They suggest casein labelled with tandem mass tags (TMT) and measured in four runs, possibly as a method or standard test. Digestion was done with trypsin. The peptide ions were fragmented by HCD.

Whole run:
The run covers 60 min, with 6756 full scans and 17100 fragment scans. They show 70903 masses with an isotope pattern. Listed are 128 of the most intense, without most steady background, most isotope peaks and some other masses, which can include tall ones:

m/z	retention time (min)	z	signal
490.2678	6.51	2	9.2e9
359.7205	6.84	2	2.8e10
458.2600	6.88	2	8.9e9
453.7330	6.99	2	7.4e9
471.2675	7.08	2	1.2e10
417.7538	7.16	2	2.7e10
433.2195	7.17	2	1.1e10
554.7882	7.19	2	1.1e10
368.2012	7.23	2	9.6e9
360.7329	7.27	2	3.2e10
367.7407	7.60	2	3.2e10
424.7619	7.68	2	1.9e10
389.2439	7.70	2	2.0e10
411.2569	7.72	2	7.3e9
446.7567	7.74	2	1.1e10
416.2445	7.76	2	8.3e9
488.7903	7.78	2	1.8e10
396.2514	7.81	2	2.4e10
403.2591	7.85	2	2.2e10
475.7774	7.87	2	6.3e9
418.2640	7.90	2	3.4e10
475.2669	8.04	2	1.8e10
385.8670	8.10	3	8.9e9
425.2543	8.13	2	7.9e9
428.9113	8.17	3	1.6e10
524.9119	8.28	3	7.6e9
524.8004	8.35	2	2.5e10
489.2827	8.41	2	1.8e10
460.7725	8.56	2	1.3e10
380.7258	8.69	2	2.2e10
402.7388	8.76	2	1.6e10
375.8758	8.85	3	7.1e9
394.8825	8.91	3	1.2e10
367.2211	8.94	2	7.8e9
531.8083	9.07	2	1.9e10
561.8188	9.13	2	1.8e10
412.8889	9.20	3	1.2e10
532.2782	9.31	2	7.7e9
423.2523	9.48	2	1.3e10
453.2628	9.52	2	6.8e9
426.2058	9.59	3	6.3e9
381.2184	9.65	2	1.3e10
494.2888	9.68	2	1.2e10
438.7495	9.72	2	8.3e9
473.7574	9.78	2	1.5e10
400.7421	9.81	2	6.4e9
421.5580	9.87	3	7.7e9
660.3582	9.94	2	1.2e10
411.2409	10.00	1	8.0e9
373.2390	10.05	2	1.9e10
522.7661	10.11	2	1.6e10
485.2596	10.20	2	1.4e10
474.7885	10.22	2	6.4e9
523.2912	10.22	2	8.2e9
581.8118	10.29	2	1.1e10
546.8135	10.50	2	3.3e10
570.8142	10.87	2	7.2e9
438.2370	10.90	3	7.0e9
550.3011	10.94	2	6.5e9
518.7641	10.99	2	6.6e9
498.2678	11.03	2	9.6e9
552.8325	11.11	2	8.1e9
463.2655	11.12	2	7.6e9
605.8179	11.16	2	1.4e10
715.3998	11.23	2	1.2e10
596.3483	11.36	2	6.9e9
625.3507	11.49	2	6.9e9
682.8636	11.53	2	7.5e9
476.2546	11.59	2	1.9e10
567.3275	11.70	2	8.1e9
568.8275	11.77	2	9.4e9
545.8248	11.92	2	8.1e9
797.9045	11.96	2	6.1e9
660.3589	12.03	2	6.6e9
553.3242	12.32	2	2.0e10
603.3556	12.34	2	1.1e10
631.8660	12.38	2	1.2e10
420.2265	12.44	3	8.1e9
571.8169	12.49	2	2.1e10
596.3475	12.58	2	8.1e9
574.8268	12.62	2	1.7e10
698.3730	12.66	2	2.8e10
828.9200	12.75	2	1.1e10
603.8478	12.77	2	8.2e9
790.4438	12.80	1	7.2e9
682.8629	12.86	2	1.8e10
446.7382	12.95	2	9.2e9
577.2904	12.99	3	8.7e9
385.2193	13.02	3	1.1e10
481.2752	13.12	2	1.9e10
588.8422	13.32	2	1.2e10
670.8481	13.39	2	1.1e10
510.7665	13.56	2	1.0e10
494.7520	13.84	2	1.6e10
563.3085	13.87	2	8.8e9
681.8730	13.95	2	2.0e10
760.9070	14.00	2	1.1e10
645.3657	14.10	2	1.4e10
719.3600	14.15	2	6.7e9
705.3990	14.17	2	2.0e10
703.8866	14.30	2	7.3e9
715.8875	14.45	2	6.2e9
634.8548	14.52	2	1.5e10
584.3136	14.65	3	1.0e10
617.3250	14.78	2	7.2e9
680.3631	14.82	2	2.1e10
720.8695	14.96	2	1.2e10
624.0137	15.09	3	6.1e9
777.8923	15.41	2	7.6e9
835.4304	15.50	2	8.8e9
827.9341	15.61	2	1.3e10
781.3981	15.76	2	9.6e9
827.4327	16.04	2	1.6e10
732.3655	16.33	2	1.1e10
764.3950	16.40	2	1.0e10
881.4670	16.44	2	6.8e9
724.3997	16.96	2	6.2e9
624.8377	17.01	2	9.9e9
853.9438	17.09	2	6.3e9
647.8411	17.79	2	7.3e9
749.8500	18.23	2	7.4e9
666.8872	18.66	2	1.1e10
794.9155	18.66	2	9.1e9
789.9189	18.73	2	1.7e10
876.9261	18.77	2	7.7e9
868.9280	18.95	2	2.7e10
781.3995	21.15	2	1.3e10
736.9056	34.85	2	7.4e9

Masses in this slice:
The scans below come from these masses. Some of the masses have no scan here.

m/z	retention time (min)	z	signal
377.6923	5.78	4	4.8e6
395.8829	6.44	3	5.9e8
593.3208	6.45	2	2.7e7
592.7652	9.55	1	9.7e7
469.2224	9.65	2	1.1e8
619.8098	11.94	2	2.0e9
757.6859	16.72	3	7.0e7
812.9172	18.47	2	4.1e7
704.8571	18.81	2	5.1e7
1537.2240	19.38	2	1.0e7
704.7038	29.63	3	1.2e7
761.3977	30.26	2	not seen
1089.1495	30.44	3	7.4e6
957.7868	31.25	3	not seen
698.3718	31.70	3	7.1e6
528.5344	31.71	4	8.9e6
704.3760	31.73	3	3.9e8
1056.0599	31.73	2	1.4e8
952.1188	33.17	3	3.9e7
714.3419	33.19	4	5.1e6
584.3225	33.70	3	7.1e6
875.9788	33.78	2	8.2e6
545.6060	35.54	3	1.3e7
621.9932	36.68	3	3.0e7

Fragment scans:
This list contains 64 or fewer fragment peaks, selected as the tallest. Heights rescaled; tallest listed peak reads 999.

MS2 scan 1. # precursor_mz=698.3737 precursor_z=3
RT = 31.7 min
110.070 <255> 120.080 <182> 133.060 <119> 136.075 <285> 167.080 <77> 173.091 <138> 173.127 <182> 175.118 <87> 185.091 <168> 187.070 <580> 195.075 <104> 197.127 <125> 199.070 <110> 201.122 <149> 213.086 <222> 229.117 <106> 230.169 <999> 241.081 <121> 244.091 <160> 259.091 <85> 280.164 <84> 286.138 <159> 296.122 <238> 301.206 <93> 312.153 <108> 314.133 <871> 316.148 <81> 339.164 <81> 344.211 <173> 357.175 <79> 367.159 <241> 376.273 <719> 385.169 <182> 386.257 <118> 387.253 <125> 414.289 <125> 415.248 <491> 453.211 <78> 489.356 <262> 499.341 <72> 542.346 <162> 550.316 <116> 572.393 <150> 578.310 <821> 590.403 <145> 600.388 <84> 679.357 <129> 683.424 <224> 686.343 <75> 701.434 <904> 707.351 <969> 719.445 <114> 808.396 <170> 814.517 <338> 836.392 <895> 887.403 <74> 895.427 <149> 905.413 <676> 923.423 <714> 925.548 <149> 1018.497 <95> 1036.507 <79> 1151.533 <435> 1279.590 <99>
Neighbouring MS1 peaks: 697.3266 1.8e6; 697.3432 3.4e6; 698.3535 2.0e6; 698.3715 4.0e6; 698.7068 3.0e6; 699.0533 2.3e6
Leading candidate: no peptide assigned

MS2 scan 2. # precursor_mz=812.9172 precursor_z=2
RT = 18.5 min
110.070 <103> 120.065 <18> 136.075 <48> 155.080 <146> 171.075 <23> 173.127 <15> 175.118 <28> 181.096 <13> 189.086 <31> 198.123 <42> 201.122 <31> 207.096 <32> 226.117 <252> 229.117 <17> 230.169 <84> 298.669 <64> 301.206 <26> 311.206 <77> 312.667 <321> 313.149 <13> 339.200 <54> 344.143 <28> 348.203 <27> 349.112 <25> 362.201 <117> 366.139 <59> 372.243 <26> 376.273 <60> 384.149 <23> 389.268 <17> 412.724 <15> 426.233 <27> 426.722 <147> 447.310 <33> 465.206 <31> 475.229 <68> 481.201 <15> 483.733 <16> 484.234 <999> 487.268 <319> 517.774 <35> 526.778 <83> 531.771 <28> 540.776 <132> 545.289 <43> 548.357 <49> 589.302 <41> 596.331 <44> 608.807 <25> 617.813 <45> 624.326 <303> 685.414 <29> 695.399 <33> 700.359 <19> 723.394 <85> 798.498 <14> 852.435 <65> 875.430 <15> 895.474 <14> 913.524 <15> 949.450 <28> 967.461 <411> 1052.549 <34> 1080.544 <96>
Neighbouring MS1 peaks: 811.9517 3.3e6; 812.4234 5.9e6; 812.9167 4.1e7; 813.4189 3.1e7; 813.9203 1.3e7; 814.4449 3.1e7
Leading candidate: (+229.16)-AADHVEDLPGALST (0.99)
Peak annotations: 110.070 = immonium H | 120.065 = y(1) | 155.080 = int(PG) | 173.127 = int(LS-CO) | 189.086 = y(2)-H2O | 201.122 = int(LS) | 207.096 = y(2) | 226.117 = int(PGA) | 229.117 = int(VE) | 230.169 = whole tag | 301.206 = b(1) | 339.200 = int(LPGA) | 344.143 = int(VED) | 372.243 = b(2) | 426.233 = int(PGALS) | 475.229 = b(7)-H2O²⁺ | 481.201 = int(DHVE) | 484.234 = b(7)²⁺ | 487.268 = b(3) | 531.771 = b(8)-H2O²⁺ | 540.776 = b(8)²⁺ | 545.289 = y(6) | 589.302 = b(9)²⁺ | 596.331 = a(4) | 608.807 = b(10)-H2O²⁺ | 617.813 = b(10)²⁺ | 624.326 = b(4) | 695.399 = a(5) | 723.394 = b(5) | 852.435 = b(6) | 949.450 = b(7)-H2O | 967.461 = b(7) | 1052.549 = a(8) | 1080.544 = b(8)

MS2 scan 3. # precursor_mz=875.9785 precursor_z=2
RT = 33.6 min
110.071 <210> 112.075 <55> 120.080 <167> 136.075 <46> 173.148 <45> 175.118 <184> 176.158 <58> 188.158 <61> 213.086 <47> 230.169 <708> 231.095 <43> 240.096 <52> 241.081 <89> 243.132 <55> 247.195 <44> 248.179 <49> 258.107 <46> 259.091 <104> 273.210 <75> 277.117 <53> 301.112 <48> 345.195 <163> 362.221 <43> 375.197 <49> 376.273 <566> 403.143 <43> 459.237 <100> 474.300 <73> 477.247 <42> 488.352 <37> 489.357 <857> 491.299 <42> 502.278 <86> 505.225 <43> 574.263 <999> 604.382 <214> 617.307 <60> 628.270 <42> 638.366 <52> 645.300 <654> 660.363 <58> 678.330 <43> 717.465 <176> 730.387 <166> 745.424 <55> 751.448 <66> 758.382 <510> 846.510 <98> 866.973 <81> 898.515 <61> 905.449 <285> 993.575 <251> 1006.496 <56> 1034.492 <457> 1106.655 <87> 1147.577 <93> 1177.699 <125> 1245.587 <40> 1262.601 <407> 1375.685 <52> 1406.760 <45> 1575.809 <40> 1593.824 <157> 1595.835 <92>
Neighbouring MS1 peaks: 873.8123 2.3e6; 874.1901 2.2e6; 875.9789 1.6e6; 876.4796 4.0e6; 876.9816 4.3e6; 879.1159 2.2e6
Leading candidate: (+229.16)-DNDAIFEIDIK(+229.16) (0.99)
Peak annotations: 120.080 = immonium F | 230.169 = whole tag | 243.132 = int(EI) | 277.117 = int(FE) | 301.112 = int(NDA) | 345.195 = b(1) | 376.273 = y(1) | 459.237 = b(2) | 489.357 = y(2) | 505.225 = int(FEID) | 574.263 = b(3) | 604.382 = y(3) | 617.307 = a(4) | 628.270 = b(4)-NH3 | 645.300 = b(4) | 717.465 = y(4) | 730.387 = a(5) | 758.382 = b(5) | 846.510 = y(5) | 866.973 = precursor-H2O²⁺ | 905.449 = b(6) | 993.575 = y(6) | 1006.496 = a(7) | 1034.492 = b(7) | 1106.655 = y(7) | 1147.577 = b(8) | 1177.699 = y(8) | 1262.601 = b(9) | 1375.685 = b(10) | 1406.760 = y(10)

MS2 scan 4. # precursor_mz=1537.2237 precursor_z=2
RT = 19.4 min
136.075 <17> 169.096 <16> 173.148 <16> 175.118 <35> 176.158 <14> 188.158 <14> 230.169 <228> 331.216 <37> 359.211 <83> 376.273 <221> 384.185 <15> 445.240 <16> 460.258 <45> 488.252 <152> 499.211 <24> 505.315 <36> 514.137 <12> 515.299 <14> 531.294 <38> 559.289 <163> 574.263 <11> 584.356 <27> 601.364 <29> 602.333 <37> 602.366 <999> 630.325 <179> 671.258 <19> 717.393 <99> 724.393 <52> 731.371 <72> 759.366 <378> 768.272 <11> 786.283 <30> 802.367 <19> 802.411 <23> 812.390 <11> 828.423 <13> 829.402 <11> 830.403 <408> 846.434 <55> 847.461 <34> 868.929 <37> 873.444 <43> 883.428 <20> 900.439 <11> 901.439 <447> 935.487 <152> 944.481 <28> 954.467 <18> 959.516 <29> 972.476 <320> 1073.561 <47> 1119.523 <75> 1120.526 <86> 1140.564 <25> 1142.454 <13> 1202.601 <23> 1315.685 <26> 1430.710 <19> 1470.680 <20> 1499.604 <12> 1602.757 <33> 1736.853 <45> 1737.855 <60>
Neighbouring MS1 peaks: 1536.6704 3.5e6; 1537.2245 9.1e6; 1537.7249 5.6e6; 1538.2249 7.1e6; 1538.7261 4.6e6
Leading candidate: unknown

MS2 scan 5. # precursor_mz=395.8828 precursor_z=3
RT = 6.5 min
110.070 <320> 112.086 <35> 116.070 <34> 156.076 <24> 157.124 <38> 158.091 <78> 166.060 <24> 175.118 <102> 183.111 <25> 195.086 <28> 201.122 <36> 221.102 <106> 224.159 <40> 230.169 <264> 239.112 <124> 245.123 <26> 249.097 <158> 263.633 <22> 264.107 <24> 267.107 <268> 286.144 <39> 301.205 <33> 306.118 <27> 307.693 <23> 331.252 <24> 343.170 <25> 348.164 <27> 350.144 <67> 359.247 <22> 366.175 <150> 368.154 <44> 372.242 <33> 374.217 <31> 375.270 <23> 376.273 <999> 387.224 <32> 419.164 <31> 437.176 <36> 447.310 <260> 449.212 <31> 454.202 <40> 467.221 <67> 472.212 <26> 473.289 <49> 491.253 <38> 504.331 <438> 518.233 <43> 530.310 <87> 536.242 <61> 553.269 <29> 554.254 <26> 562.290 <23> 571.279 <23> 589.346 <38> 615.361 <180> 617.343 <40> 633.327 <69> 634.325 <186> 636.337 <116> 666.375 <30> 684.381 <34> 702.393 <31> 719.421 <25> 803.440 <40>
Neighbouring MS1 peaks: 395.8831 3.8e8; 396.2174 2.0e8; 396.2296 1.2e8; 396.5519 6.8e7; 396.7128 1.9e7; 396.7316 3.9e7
Leading candidate: VEHTSQGAK(+229.16) (0.99)
Peak annotations: 110.070 = immonium H | 201.122 = a(2) | 221.102 = int(HT-H2O) | 224.159 = y(2)²⁺ | 230.169 = whole tag | 239.112 = int(HT) | 249.097 = int(EH-H2O) | 267.107 = int(EH) | 348.164 = b(3)-H2O | 350.144 = int(EHT-H2O) | 359.247 = y(1)-NH3 | 366.175 = b(3) | 368.154 = int(EHT) | 376.273 = y(1) | 447.310 = y(2) | 449.212 = b(4)-H2O | 454.202 = int(HTSQ) | 467.221 = b(4) | 504.331 = y(3) | 536.242 = b(5)-H2O | 554.254 = b(5) | 615.361 = y(4)-NH3 | 702.393 = y(5)-NH3 | 719.421 = y(5) | 803.440 = y(6)-NH3

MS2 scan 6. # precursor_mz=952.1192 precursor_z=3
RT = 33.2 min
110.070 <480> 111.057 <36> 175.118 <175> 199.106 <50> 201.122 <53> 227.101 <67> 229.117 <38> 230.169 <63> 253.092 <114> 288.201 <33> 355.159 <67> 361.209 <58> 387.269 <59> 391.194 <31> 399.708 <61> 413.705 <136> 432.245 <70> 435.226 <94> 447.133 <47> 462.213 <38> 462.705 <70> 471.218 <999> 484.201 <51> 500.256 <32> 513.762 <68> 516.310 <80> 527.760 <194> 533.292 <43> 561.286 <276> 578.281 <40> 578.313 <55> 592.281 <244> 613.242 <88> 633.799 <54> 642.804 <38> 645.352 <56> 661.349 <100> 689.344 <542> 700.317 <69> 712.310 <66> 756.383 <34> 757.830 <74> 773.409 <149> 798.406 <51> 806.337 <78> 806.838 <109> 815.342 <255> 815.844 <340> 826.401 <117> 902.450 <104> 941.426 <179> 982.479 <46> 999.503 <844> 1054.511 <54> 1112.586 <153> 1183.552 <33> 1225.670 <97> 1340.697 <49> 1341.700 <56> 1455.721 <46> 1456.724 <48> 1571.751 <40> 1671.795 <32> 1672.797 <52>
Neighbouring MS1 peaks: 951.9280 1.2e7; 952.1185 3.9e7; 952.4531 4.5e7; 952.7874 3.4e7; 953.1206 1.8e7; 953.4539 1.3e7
Leading candidate: (+229.16)-MAEQHDLETDDDLLPEQEEVIR (0.99)
Peak annotations: 110.070 = immonium H | 175.118 = y(1) | 199.106 = int(PE-CO) | 201.122 = int(DL-CO) | 227.101 = int(PE) | 229.117 = int(DL) | 230.169 = whole tag | 253.092 = int(HD) | 288.201 = y(2) | 355.159 = int(PEQ) | 361.209 = b(1) | 387.269 = y(3) | 413.705 = b(5)²⁺ | 432.245 = b(2) | 447.133 = int(TDDD) | 462.213 = b(6)-H2O²⁺ | 462.705 = b(6)-NH3²⁺ | 471.218 = b(6)²⁺ | 484.201 = int(PEQE) | 500.256 = y(8)²⁺ | 516.310 = y(4) | 527.760 = b(7)²⁺ | 533.292 = a(3) | 561.286 = b(3) | 592.281 = b(8)²⁺ | 613.242 = int(PEQEE) | 633.799 = b(9)-H2O²⁺ | 642.804 = b(9)²⁺ | 645.352 = y(5) | 661.349 = a(4) | 689.344 = b(4) | 700.317 = b(10)²⁺ | 712.310 = int(PEQEEV) | 756.383 = y(6)-NH3 | 757.830 = b(11)²⁺ | 773.409 = y(6) | 798.406 = a(5) | 806.337 = b(12)-H2O²⁺ | 806.838 = b(12)-H2O²⁺ isotope | 815.342 = b(12)²⁺ | 815.844 = b(12)²⁺ isotope | 826.401 = b(5) | 902.450 = y(7) | 941.426 = b(6) | 982.479 = y(8)-NH3 | 999.503 = y(8) | 1054.511 = b(7) | 1112.586 = y(9) | 1183.552 = b(8) | 1225.670 = y(10) | 1340.697 = y(11) | 1341.700 = y(11) isotope | 1455.721 = y(12) | 1456.724 = y(12) isotope | 1671.795 = y(14) | 1672.797 = y(14) isotope

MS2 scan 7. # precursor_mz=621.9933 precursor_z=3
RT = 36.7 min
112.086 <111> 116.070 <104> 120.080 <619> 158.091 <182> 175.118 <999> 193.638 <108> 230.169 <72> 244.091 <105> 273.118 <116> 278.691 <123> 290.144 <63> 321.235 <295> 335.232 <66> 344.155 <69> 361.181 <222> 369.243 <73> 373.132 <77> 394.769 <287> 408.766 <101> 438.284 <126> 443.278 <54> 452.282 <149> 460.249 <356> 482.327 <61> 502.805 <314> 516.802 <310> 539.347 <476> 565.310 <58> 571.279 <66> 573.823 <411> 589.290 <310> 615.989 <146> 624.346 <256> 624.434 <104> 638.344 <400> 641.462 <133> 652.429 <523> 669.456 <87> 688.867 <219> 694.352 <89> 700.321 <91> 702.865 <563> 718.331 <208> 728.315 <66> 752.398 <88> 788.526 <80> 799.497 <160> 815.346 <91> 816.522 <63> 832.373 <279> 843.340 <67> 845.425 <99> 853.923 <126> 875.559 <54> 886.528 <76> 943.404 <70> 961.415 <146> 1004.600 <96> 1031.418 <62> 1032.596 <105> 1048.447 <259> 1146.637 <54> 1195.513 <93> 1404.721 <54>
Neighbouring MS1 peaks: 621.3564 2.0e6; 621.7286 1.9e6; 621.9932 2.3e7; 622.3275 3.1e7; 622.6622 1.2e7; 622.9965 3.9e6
Leading candidate: (+229.16)-RIGIFSENEEVADR (0.99)
Peak annotations: 112.086 = immonium R-NH3 | 120.080 = immonium F | 158.091 = y(1)-NH3 | 175.118 = y(1) | 193.638 = b(1)²⁺ | 230.169 = whole tag | 244.091 = int(EN) | 273.118 = y(2)-NH3 | 278.691 = b(3)²⁺ | 290.144 = y(2) | 335.232 = b(4)²⁺ | 344.155 = y(3)-NH3 | 361.181 = y(3) | 373.132 = int(ENE) | 408.766 = b(5)²⁺ | 443.278 = b(6)-H2O²⁺ | 452.282 = b(6)²⁺ | 460.249 = y(4) | 482.327 = b(2)-NH3 | 516.802 = b(7)²⁺ | 539.347 = b(3)-NH3 | 565.310 = b(8)-NH3²⁺ | 571.279 = y(5)-H2O | 573.823 = b(8)²⁺ | 589.290 = y(5) | 615.989 = precursor-H2O³⁺ | 638.344 = b(9)²⁺ | 641.462 = a(4) | 652.429 = b(4)-NH3 | 669.456 = b(4) | 694.352 = b(10)-NH3²⁺ | 700.321 = y(6)-H2O | 702.865 = b(10)²⁺ | 718.331 = y(6) | 752.398 = b(11)²⁺ | 788.526 = a(5) | 799.497 = b(5)-NH3 | 815.346 = y(7)-NH3 | 816.522 = b(5) | 832.373 = y(7) | 845.425 = b(13)²⁺ | 886.528 = b(6)-NH3 | 943.404 = y(8)-H2O | 961.415 = y(8) | 1004.600 = a(7) | 1031.418 = y(9)-NH3 | 1032.596 = b(7) | 1048.447 = y(9) | 1146.637 = b(8) | 1195.513 = y(10) | 1404.721 = b(10)

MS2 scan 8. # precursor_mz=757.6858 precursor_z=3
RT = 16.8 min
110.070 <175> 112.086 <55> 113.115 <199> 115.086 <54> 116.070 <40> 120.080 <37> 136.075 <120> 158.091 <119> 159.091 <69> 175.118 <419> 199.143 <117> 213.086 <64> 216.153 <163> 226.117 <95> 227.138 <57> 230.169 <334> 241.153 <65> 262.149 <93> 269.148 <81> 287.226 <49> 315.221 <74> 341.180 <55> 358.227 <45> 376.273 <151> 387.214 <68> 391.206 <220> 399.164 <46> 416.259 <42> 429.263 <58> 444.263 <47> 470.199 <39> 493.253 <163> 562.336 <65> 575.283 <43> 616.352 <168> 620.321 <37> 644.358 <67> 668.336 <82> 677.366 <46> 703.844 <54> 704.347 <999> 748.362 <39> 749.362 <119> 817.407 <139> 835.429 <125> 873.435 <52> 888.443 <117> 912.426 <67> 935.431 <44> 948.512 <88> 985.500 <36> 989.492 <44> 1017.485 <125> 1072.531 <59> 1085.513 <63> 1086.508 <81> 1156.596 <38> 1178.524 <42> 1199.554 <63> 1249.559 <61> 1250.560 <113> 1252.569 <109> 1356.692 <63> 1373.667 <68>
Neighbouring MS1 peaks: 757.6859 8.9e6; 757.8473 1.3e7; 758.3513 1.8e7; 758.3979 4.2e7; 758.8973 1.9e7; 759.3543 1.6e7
Leading candidate: (+229.16)-MTGTEYMQDPDEEALRR (0.90)
Peak annotations: 112.086 = immonium R-NH3 | 136.075 = immonium Y | 158.091 = y(1)-NH3 | 175.118 = y(1) | 230.169 = whole tag | 387.214 = y(6)²⁺ | 493.253 = y(8)²⁺ | 620.321 = b(4) | 749.362 = b(5) | 888.443 = y(7) | 912.426 = b(6) | 985.500 = y(8)

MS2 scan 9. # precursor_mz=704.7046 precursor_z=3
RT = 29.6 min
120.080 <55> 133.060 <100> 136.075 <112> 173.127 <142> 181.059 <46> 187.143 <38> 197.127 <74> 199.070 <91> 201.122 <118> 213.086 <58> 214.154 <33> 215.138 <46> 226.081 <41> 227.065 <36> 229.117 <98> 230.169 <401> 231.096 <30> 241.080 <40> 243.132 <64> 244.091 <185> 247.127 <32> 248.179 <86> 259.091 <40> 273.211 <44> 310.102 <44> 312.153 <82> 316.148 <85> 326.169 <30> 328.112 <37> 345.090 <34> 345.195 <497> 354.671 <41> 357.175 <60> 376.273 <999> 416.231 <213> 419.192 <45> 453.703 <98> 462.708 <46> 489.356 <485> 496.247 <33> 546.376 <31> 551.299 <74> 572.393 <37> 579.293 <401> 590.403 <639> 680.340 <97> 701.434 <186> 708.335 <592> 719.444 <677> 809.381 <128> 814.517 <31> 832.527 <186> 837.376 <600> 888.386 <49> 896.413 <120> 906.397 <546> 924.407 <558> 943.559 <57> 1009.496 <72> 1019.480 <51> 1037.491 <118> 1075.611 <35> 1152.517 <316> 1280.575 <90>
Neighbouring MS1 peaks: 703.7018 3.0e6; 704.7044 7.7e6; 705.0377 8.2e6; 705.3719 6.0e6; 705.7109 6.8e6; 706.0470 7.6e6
Leading candidate: (+229.16)-N(+0.98)AYEESLDQLETLK(+229.16) (0.99)
Peak annotations: 136.075 = immonium Y | 173.127 = int(SL-CO) | 187.143 = int(TL-CO) | 197.127 = int(TL-H2O) | 201.122 = int(SL) | 213.086 = int(ET-H2O) | 215.138 = int(TL) | 229.117 = int(LD) | 230.169 = whole tag | 231.096 = int(ET) | 241.080 = int(EE-H2O) | 243.132 = int(LE) | 244.091 = int(DQ) | 259.091 = int(EE) | 316.148 = int(SLD) | 345.195 = b(1) | 357.175 = int(LDQ) | 376.273 = y(1) | 416.231 = b(2) | 489.356 = y(2) | 551.299 = a(3) | 572.393 = y(3)-H2O | 579.293 = b(3) | 590.403 = y(3) | 680.340 = a(4) | 701.434 = y(4)-H2O | 708.335 = b(4) | 719.444 = y(4) | 809.381 = a(5) | 814.517 = y(5)-H2O | 832.527 = y(5) | 837.376 = b(5) | 896.413 = a(6) | 906.397 = b(6)-H2O | 924.407 = b(6) | 943.559 = y(6)-NH3 | 1009.496 = a(7) | 1019.480 = b(7)-H2O | 1037.491 = b(7) | 1075.611 = y(7) | 1152.517 = b(8) | 1280.575 = b(9)

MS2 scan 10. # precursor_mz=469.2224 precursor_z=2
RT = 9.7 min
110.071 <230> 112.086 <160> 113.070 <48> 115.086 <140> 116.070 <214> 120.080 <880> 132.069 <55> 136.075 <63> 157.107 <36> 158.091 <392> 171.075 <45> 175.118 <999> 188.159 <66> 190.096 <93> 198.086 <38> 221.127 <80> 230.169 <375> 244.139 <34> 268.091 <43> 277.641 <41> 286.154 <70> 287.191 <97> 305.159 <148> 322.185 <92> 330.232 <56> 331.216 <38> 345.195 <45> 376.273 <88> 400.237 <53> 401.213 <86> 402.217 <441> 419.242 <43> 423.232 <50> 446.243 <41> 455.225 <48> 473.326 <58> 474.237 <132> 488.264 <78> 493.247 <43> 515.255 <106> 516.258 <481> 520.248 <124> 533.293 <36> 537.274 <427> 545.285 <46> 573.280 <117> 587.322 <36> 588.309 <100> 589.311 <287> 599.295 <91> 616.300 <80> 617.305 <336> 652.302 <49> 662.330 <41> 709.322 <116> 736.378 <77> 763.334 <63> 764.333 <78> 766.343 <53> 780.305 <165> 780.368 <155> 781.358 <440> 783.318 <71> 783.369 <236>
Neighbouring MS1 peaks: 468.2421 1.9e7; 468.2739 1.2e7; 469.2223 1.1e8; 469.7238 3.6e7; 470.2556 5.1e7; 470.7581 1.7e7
Leading candidate: unassigned

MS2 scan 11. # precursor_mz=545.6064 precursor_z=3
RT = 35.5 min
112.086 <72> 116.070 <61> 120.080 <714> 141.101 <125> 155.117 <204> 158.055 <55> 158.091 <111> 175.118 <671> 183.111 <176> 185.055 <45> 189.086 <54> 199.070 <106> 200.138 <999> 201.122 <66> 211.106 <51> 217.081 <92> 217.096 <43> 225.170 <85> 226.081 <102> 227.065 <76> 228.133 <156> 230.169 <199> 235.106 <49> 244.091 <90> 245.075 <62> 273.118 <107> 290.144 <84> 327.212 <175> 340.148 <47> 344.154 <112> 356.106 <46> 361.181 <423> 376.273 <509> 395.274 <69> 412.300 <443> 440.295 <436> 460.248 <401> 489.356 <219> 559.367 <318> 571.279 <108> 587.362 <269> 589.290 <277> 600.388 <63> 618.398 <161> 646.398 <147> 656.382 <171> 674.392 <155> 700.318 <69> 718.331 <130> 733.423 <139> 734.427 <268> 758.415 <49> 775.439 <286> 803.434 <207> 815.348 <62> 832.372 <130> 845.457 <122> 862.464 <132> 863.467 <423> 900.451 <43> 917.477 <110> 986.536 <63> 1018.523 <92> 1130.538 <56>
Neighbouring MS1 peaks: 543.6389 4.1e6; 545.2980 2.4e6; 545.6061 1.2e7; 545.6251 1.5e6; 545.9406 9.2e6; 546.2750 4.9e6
Relative to scan 7, the neutral mass is about 229.16 Da lighter. Shared peaks include scan 7's y(1), y(2), y(3), y(4), y(5), y(6) and y(7). Moved by the same mass: that scan's b(4) to 440.295, b(5) to 587.362, b(7) to 803.434, b(8) to 917.477.
Leading candidate: RIGIFSENEEVADR (0.99)
Peak annotations: 112.086 = immonium R-NH3 | 120.080 = immonium F | 158.091 = y(1)-NH3 | 175.118 = y(1) | 189.086 = int(SE-CO) | 199.070 = int(SE-H2O) | 217.081 = int(SE) | 217.096 = int(FS-H2O) | 226.081 = int(EN-H2O) | 235.106 = int(FS) | 244.091 = int(EN) | 273.118 = y(2)-NH3 | 290.144 = y(2) | 327.212 = b(3) | 344.154 = y(3)-NH3 | 361.181 = y(3) | 412.300 = a(4) | 440.295 = b(4) | 460.248 = y(4) | 559.367 = a(5) | 571.279 = y(5)-H2O | 587.362 = b(5) | 589.290 = y(5) | 646.398 = a(6) | 656.382 = b(6)-H2O | 674.392 = b(6) | 700.318 = y(6)-H2O | 718.331 = y(6) | 775.439 = a(7) | 803.434 = b(7) | 815.348 = y(7)-NH3 | 832.372 = y(7) | 900.451 = b(8)-NH3 | 917.477 = b(8)

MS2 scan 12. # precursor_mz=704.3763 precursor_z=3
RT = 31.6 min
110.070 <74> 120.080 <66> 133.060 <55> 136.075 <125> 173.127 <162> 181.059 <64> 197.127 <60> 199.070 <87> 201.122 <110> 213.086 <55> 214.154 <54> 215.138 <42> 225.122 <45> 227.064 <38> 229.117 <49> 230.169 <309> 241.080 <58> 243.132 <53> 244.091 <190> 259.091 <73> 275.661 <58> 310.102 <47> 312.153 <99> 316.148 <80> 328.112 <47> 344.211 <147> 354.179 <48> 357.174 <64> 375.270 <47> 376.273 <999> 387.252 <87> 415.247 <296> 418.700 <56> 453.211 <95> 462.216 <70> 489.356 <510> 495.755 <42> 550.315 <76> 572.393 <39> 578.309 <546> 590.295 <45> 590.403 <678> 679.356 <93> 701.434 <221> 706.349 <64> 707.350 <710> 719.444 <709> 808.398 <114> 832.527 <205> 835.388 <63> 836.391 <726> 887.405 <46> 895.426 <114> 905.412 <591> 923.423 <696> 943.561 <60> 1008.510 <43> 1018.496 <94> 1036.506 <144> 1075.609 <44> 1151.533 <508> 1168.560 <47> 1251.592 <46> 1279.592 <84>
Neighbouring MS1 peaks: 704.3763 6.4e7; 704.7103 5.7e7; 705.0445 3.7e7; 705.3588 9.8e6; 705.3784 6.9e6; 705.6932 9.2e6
Compared with scan 9, this peptide measures about 0.98 Da lighter. Recurring here: scan 9's y(1), y(2), y(3), y(4), y(5) and y(7). Shifted by that mass: scan 9's b(1) to 344.211, b(2) to 415.247, b(3) to 578.309, b(4) to 707.350, b(5) to 836.391.
Leading candidate: (+229.16)-NAYEESLDQLETLK(+229.16) (0.99)
Peak annotations: 136.075 = immonium Y | 173.127 = int(SL-CO) | 197.127 = int(TL-H2O) | 201.122 = int(SL) | 215.138 = int(TL) | 225.122 = int(LE-H2O) | 229.117 = int(LD) | 230.169 = whole tag | 241.080 = int(EE-H2O) | 243.132 = int(LE) | 244.091 = int(DQ) | 259.091 = int(EE) | 316.148 = int(SLD) | 344.211 = b(1) | 357.174 = int(LDQ) | 376.273 = y(1) | 387.252 = a(2) | 415.247 = b(2) | 489.356 = y(2) | 550.315 = a(3) | 572.393 = y(3)-H2O | 578.309 = b(3) | 590.403 = y(3) | 679.356 = a(4) | 701.434 = y(4)-H2O | 707.350 = b(4) | 719.444 = y(4) | 808.398 = a(5) | 832.527 = y(5) | 836.391 = b(5) | 895.426 = a(6) | 905.412 = b(6)-H2O | 923.423 = b(6) | 943.561 = y(6)-NH3 | 1008.510 = a(7) | 1018.496 = b(7)-H2O | 1036.506 = b(7) | 1075.609 = y(7) | 1151.533 = b(8) | 1251.592 = a(9) | 1279.592 = b(9)

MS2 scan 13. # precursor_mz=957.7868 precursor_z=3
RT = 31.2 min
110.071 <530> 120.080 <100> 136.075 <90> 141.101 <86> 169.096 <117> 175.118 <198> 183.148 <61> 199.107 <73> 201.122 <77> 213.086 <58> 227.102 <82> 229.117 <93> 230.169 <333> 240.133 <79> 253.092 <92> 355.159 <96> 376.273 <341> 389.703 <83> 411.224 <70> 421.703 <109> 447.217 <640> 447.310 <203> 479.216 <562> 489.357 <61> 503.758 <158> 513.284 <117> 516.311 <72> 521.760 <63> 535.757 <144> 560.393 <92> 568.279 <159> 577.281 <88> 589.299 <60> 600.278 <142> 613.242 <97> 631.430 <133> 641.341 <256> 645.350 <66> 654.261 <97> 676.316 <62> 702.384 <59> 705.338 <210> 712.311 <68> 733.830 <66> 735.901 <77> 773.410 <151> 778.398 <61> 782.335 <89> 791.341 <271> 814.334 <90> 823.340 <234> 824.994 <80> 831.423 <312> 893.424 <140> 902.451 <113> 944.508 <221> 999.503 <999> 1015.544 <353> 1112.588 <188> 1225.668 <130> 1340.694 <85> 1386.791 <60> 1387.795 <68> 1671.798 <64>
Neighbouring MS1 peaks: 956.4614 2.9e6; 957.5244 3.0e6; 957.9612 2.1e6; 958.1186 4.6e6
Leading candidate: (+229.16)-M(+15.99)AEQHDLETDDDLLPEQEEVIR as its M+1 isotope (0.99)
Peak annotations: 110.071 = immonium H | 175.118 = y(1) | 199.107 = int(PE-CO) | 201.122 = int(DL-CO) | 227.102 = int(PE) | 229.117 = int(DL) | 230.169 = whole tag | 253.092 = int(HD) | 355.159 = int(PEQ) | 421.703 = b(5)²⁺ | 479.216 = b(6)²⁺ | 513.284 = b(3)-CH4SO | 516.311 = y(4) | 535.757 = b(7)²⁺ | 577.281 = b(3) | 600.278 = b(8)²⁺ | 613.242 = int(PEQEE) | 641.341 = b(4)-CH4SO | 645.350 = y(5) | 705.338 = b(4) | 712.311 = int(PEQEEV) | 773.410 = y(6) | 778.398 = b(5)-CH4SO | 814.334 = b(12)-H2O²⁺ | 823.340 = b(12)²⁺ | 893.424 = b(6)-CH4SO | 902.451 = y(7) | 999.503 = y(8) | 1112.588 = y(9) | 1225.668 = y(10) | 1340.694 = y(11) | 1671.798 = y(14)

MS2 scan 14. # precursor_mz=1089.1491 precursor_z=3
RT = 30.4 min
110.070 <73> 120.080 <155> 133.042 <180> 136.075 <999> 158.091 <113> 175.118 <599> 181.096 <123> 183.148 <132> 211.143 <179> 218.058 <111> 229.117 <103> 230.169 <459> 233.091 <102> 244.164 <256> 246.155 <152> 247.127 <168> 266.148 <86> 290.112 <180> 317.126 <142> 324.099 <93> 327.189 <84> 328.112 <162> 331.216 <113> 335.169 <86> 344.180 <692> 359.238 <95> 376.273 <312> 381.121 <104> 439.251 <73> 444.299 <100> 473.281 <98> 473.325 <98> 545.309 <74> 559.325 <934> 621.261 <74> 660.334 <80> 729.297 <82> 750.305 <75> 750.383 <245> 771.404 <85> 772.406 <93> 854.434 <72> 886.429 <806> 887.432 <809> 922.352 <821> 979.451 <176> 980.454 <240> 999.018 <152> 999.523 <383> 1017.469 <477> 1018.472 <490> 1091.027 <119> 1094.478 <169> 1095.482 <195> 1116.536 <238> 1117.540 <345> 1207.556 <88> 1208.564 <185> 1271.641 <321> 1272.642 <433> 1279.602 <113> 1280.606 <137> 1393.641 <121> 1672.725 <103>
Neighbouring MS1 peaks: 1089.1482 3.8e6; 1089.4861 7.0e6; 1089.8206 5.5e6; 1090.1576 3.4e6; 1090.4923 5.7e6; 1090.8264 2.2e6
Leading candidate: (+229.16)-TLDPDDMVYC(+57.02)GVYDNALDNDNYNLAR (0.99)
Peak annotations: 133.042 = immonium C(cam) | 136.075 = immonium Y | 158.091 = y(1)-NH3 | 175.118 = y(1) | 230.169 = whole tag | 246.155 = y(2) | 317.126 = int(C(+57.02)GV) | 328.112 = int(DPD) | 331.216 = b(1) | 359.238 = y(3) | 381.121 = int(YC(+57.02)G) | 444.299 = b(2) | 473.281 = y(4) | 559.325 = b(3) | 750.383 = y(6) | 771.404 = b(5) | 886.429 = b(6) | 887.432 = b(6) isotope | 979.451 = y(8) | 1017.469 = b(7) | 1018.472 = b(7) isotope | 1094.478 = y(9) | 1095.482 = y(9) isotope | 1116.536 = b(8) | 1207.556 = y(10) | 1279.602 = b(9) | 1280.606 = b(9) isotope

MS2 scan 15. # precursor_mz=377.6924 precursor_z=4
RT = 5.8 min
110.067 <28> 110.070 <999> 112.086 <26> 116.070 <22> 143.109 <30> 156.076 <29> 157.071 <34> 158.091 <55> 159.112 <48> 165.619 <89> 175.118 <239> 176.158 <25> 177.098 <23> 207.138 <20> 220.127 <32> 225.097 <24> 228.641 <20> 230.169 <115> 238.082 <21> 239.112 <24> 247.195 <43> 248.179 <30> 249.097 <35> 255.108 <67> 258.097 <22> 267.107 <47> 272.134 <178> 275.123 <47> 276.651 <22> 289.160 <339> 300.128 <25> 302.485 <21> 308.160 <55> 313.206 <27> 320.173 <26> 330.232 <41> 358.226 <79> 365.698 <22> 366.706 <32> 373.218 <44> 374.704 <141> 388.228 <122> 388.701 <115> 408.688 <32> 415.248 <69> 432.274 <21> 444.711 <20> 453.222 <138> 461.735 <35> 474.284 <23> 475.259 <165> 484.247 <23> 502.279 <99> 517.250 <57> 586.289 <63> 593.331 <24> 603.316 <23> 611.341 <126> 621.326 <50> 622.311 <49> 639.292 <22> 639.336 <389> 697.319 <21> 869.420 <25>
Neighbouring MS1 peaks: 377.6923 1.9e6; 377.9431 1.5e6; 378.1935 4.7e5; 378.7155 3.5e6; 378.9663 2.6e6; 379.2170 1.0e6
Leading candidate: (+229.16)-QGSHHEQSVNR (0.99)
Peak annotations: 110.070 = immonium H | 112.086 = immonium R-NH3 | 158.091 = y(1)-NH3 | 175.118 = y(1) | 225.097 = int(SH) | 230.169 = whole tag | 239.112 = int(HE-CO) | 249.097 = int(HE-H2O) | 267.107 = int(HE) | 272.134 = y(2)-NH3 | 275.123 = int(HH) | 289.160 = y(2) | 302.485 = b(6)³⁺ | 320.173 = b(4)²⁺ | 330.232 = a(1) | 358.226 = b(1) | 388.228 = y(3) | 388.701 = b(5)²⁺ | 415.248 = b(2) | 444.711 = b(6)-NH3²⁺ | 453.222 = b(6)²⁺ | 474.284 = a(3) | 475.259 = y(4) | 502.279 = b(3) | 517.250 = b(7)²⁺ | 586.289 = y(5)-NH3 | 603.316 = y(5) | 611.341 = a(4) | 621.326 = b(4)-H2O | 622.311 = b(4)-NH3 | 639.336 = b(4) | 869.420 = y(7)

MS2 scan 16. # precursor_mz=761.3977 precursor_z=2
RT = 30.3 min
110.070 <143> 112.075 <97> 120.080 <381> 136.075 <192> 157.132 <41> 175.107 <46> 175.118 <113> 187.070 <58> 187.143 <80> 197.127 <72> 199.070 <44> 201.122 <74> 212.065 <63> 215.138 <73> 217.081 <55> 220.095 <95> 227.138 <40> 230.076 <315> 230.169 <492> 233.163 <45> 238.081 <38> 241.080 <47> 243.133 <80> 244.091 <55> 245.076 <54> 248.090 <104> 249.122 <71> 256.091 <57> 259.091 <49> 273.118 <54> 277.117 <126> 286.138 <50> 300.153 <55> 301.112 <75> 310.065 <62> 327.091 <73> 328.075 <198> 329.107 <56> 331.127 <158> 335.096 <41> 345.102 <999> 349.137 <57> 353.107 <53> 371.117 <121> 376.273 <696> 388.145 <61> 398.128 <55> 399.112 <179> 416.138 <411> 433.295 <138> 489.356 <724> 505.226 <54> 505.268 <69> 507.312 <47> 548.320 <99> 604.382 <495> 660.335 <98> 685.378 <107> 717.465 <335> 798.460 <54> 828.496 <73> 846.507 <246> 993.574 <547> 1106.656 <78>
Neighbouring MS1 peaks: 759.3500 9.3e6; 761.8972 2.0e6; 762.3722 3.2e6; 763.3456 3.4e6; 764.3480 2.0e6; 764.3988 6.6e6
Relative to scan 3, this peptide measures about 229.16 Da lighter. Recurring here: that scan's y(1), y(2), y(3), y(4), y(5), y(6) and y(7). Moved by the same mass: scan 3's b(2) to 230.076, b(3) to 345.102, b(4) to 416.138.
Leading candidate: DNDAIFEIDIK(+229.16) (0.99)
Peak annotations: 120.080 = immonium F | 187.070 = int(DA) | 212.065 = b(2)-H2O | 215.138 = int(EI-CO) | 230.076 = b(2) | 230.169 = whole tag | 243.133 = int(EI) | 249.122 = int(FE-CO) | 277.117 = int(FE) | 300.153 = int(DAI) | 301.112 = int(NDA) | 327.091 = b(3)-H2O | 328.075 = b(3)-NH3 | 345.102 = b(3) | 376.273 = y(1) | 388.145 = a(4) | 398.128 = b(4)-H2O | 399.112 = b(4)-NH3 | 416.138 = b(4) | 489.356 = y(2) | 505.226 = int(FEID) | 604.382 = y(3) | 717.465 = y(4) | 828.496 = y(5)-H2O | 846.507 = y(5) | 993.574 = y(6) | 1106.656 = y(7)

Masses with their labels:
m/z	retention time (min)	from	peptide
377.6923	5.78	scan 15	(+229.16)-QGSHHEQSVNR
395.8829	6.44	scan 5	VEHTSQGAK(+229.16)
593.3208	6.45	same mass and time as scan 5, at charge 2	VEHTSQGAK(+229.16)
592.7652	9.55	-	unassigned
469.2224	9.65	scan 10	unassigned
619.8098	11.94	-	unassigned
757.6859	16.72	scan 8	(+229.16)-MTGTEYMQDPDEEALRR
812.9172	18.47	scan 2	(+229.16)-AADHVEDLPGALST
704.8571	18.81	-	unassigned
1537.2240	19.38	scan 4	unassigned
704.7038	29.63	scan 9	(+229.16)-N(+0.98)AYEESLDQLETLK(+229.16)
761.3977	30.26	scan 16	DNDAIFEIDIK(+229.16)
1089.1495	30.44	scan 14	(+229.16)-TLDPDDMVYC(+57.02)GVYDNALDNDNYNLAR
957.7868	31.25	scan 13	(+229.16)-M(+15.99)AEQHDLETDDDLLPEQEEVIR as its M+1 isotope
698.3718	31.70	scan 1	unassigned
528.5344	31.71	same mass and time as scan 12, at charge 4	(+229.16)-NAYEESLDQLETLK(+229.16)
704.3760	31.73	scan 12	(+229.16)-NAYEESLDQLETLK(+229.16)
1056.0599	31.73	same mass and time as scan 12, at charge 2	(+229.16)-NAYEESLDQLETLK(+229.16)
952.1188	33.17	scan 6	(+229.16)-MAEQHDLETDDDLLPEQEEVIR
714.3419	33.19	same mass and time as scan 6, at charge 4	(+229.16)-MAEQHDLETDDDLLPEQEEVIR
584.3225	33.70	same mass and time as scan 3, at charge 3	(+229.16)-DNDAIFEIDIK(+229.16)
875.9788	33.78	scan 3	(+229.16)-DNDAIFEIDIK(+229.16)
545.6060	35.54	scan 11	RIGIFSENEEVADR
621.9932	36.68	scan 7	(+229.16)-RIGIFSENEEVADR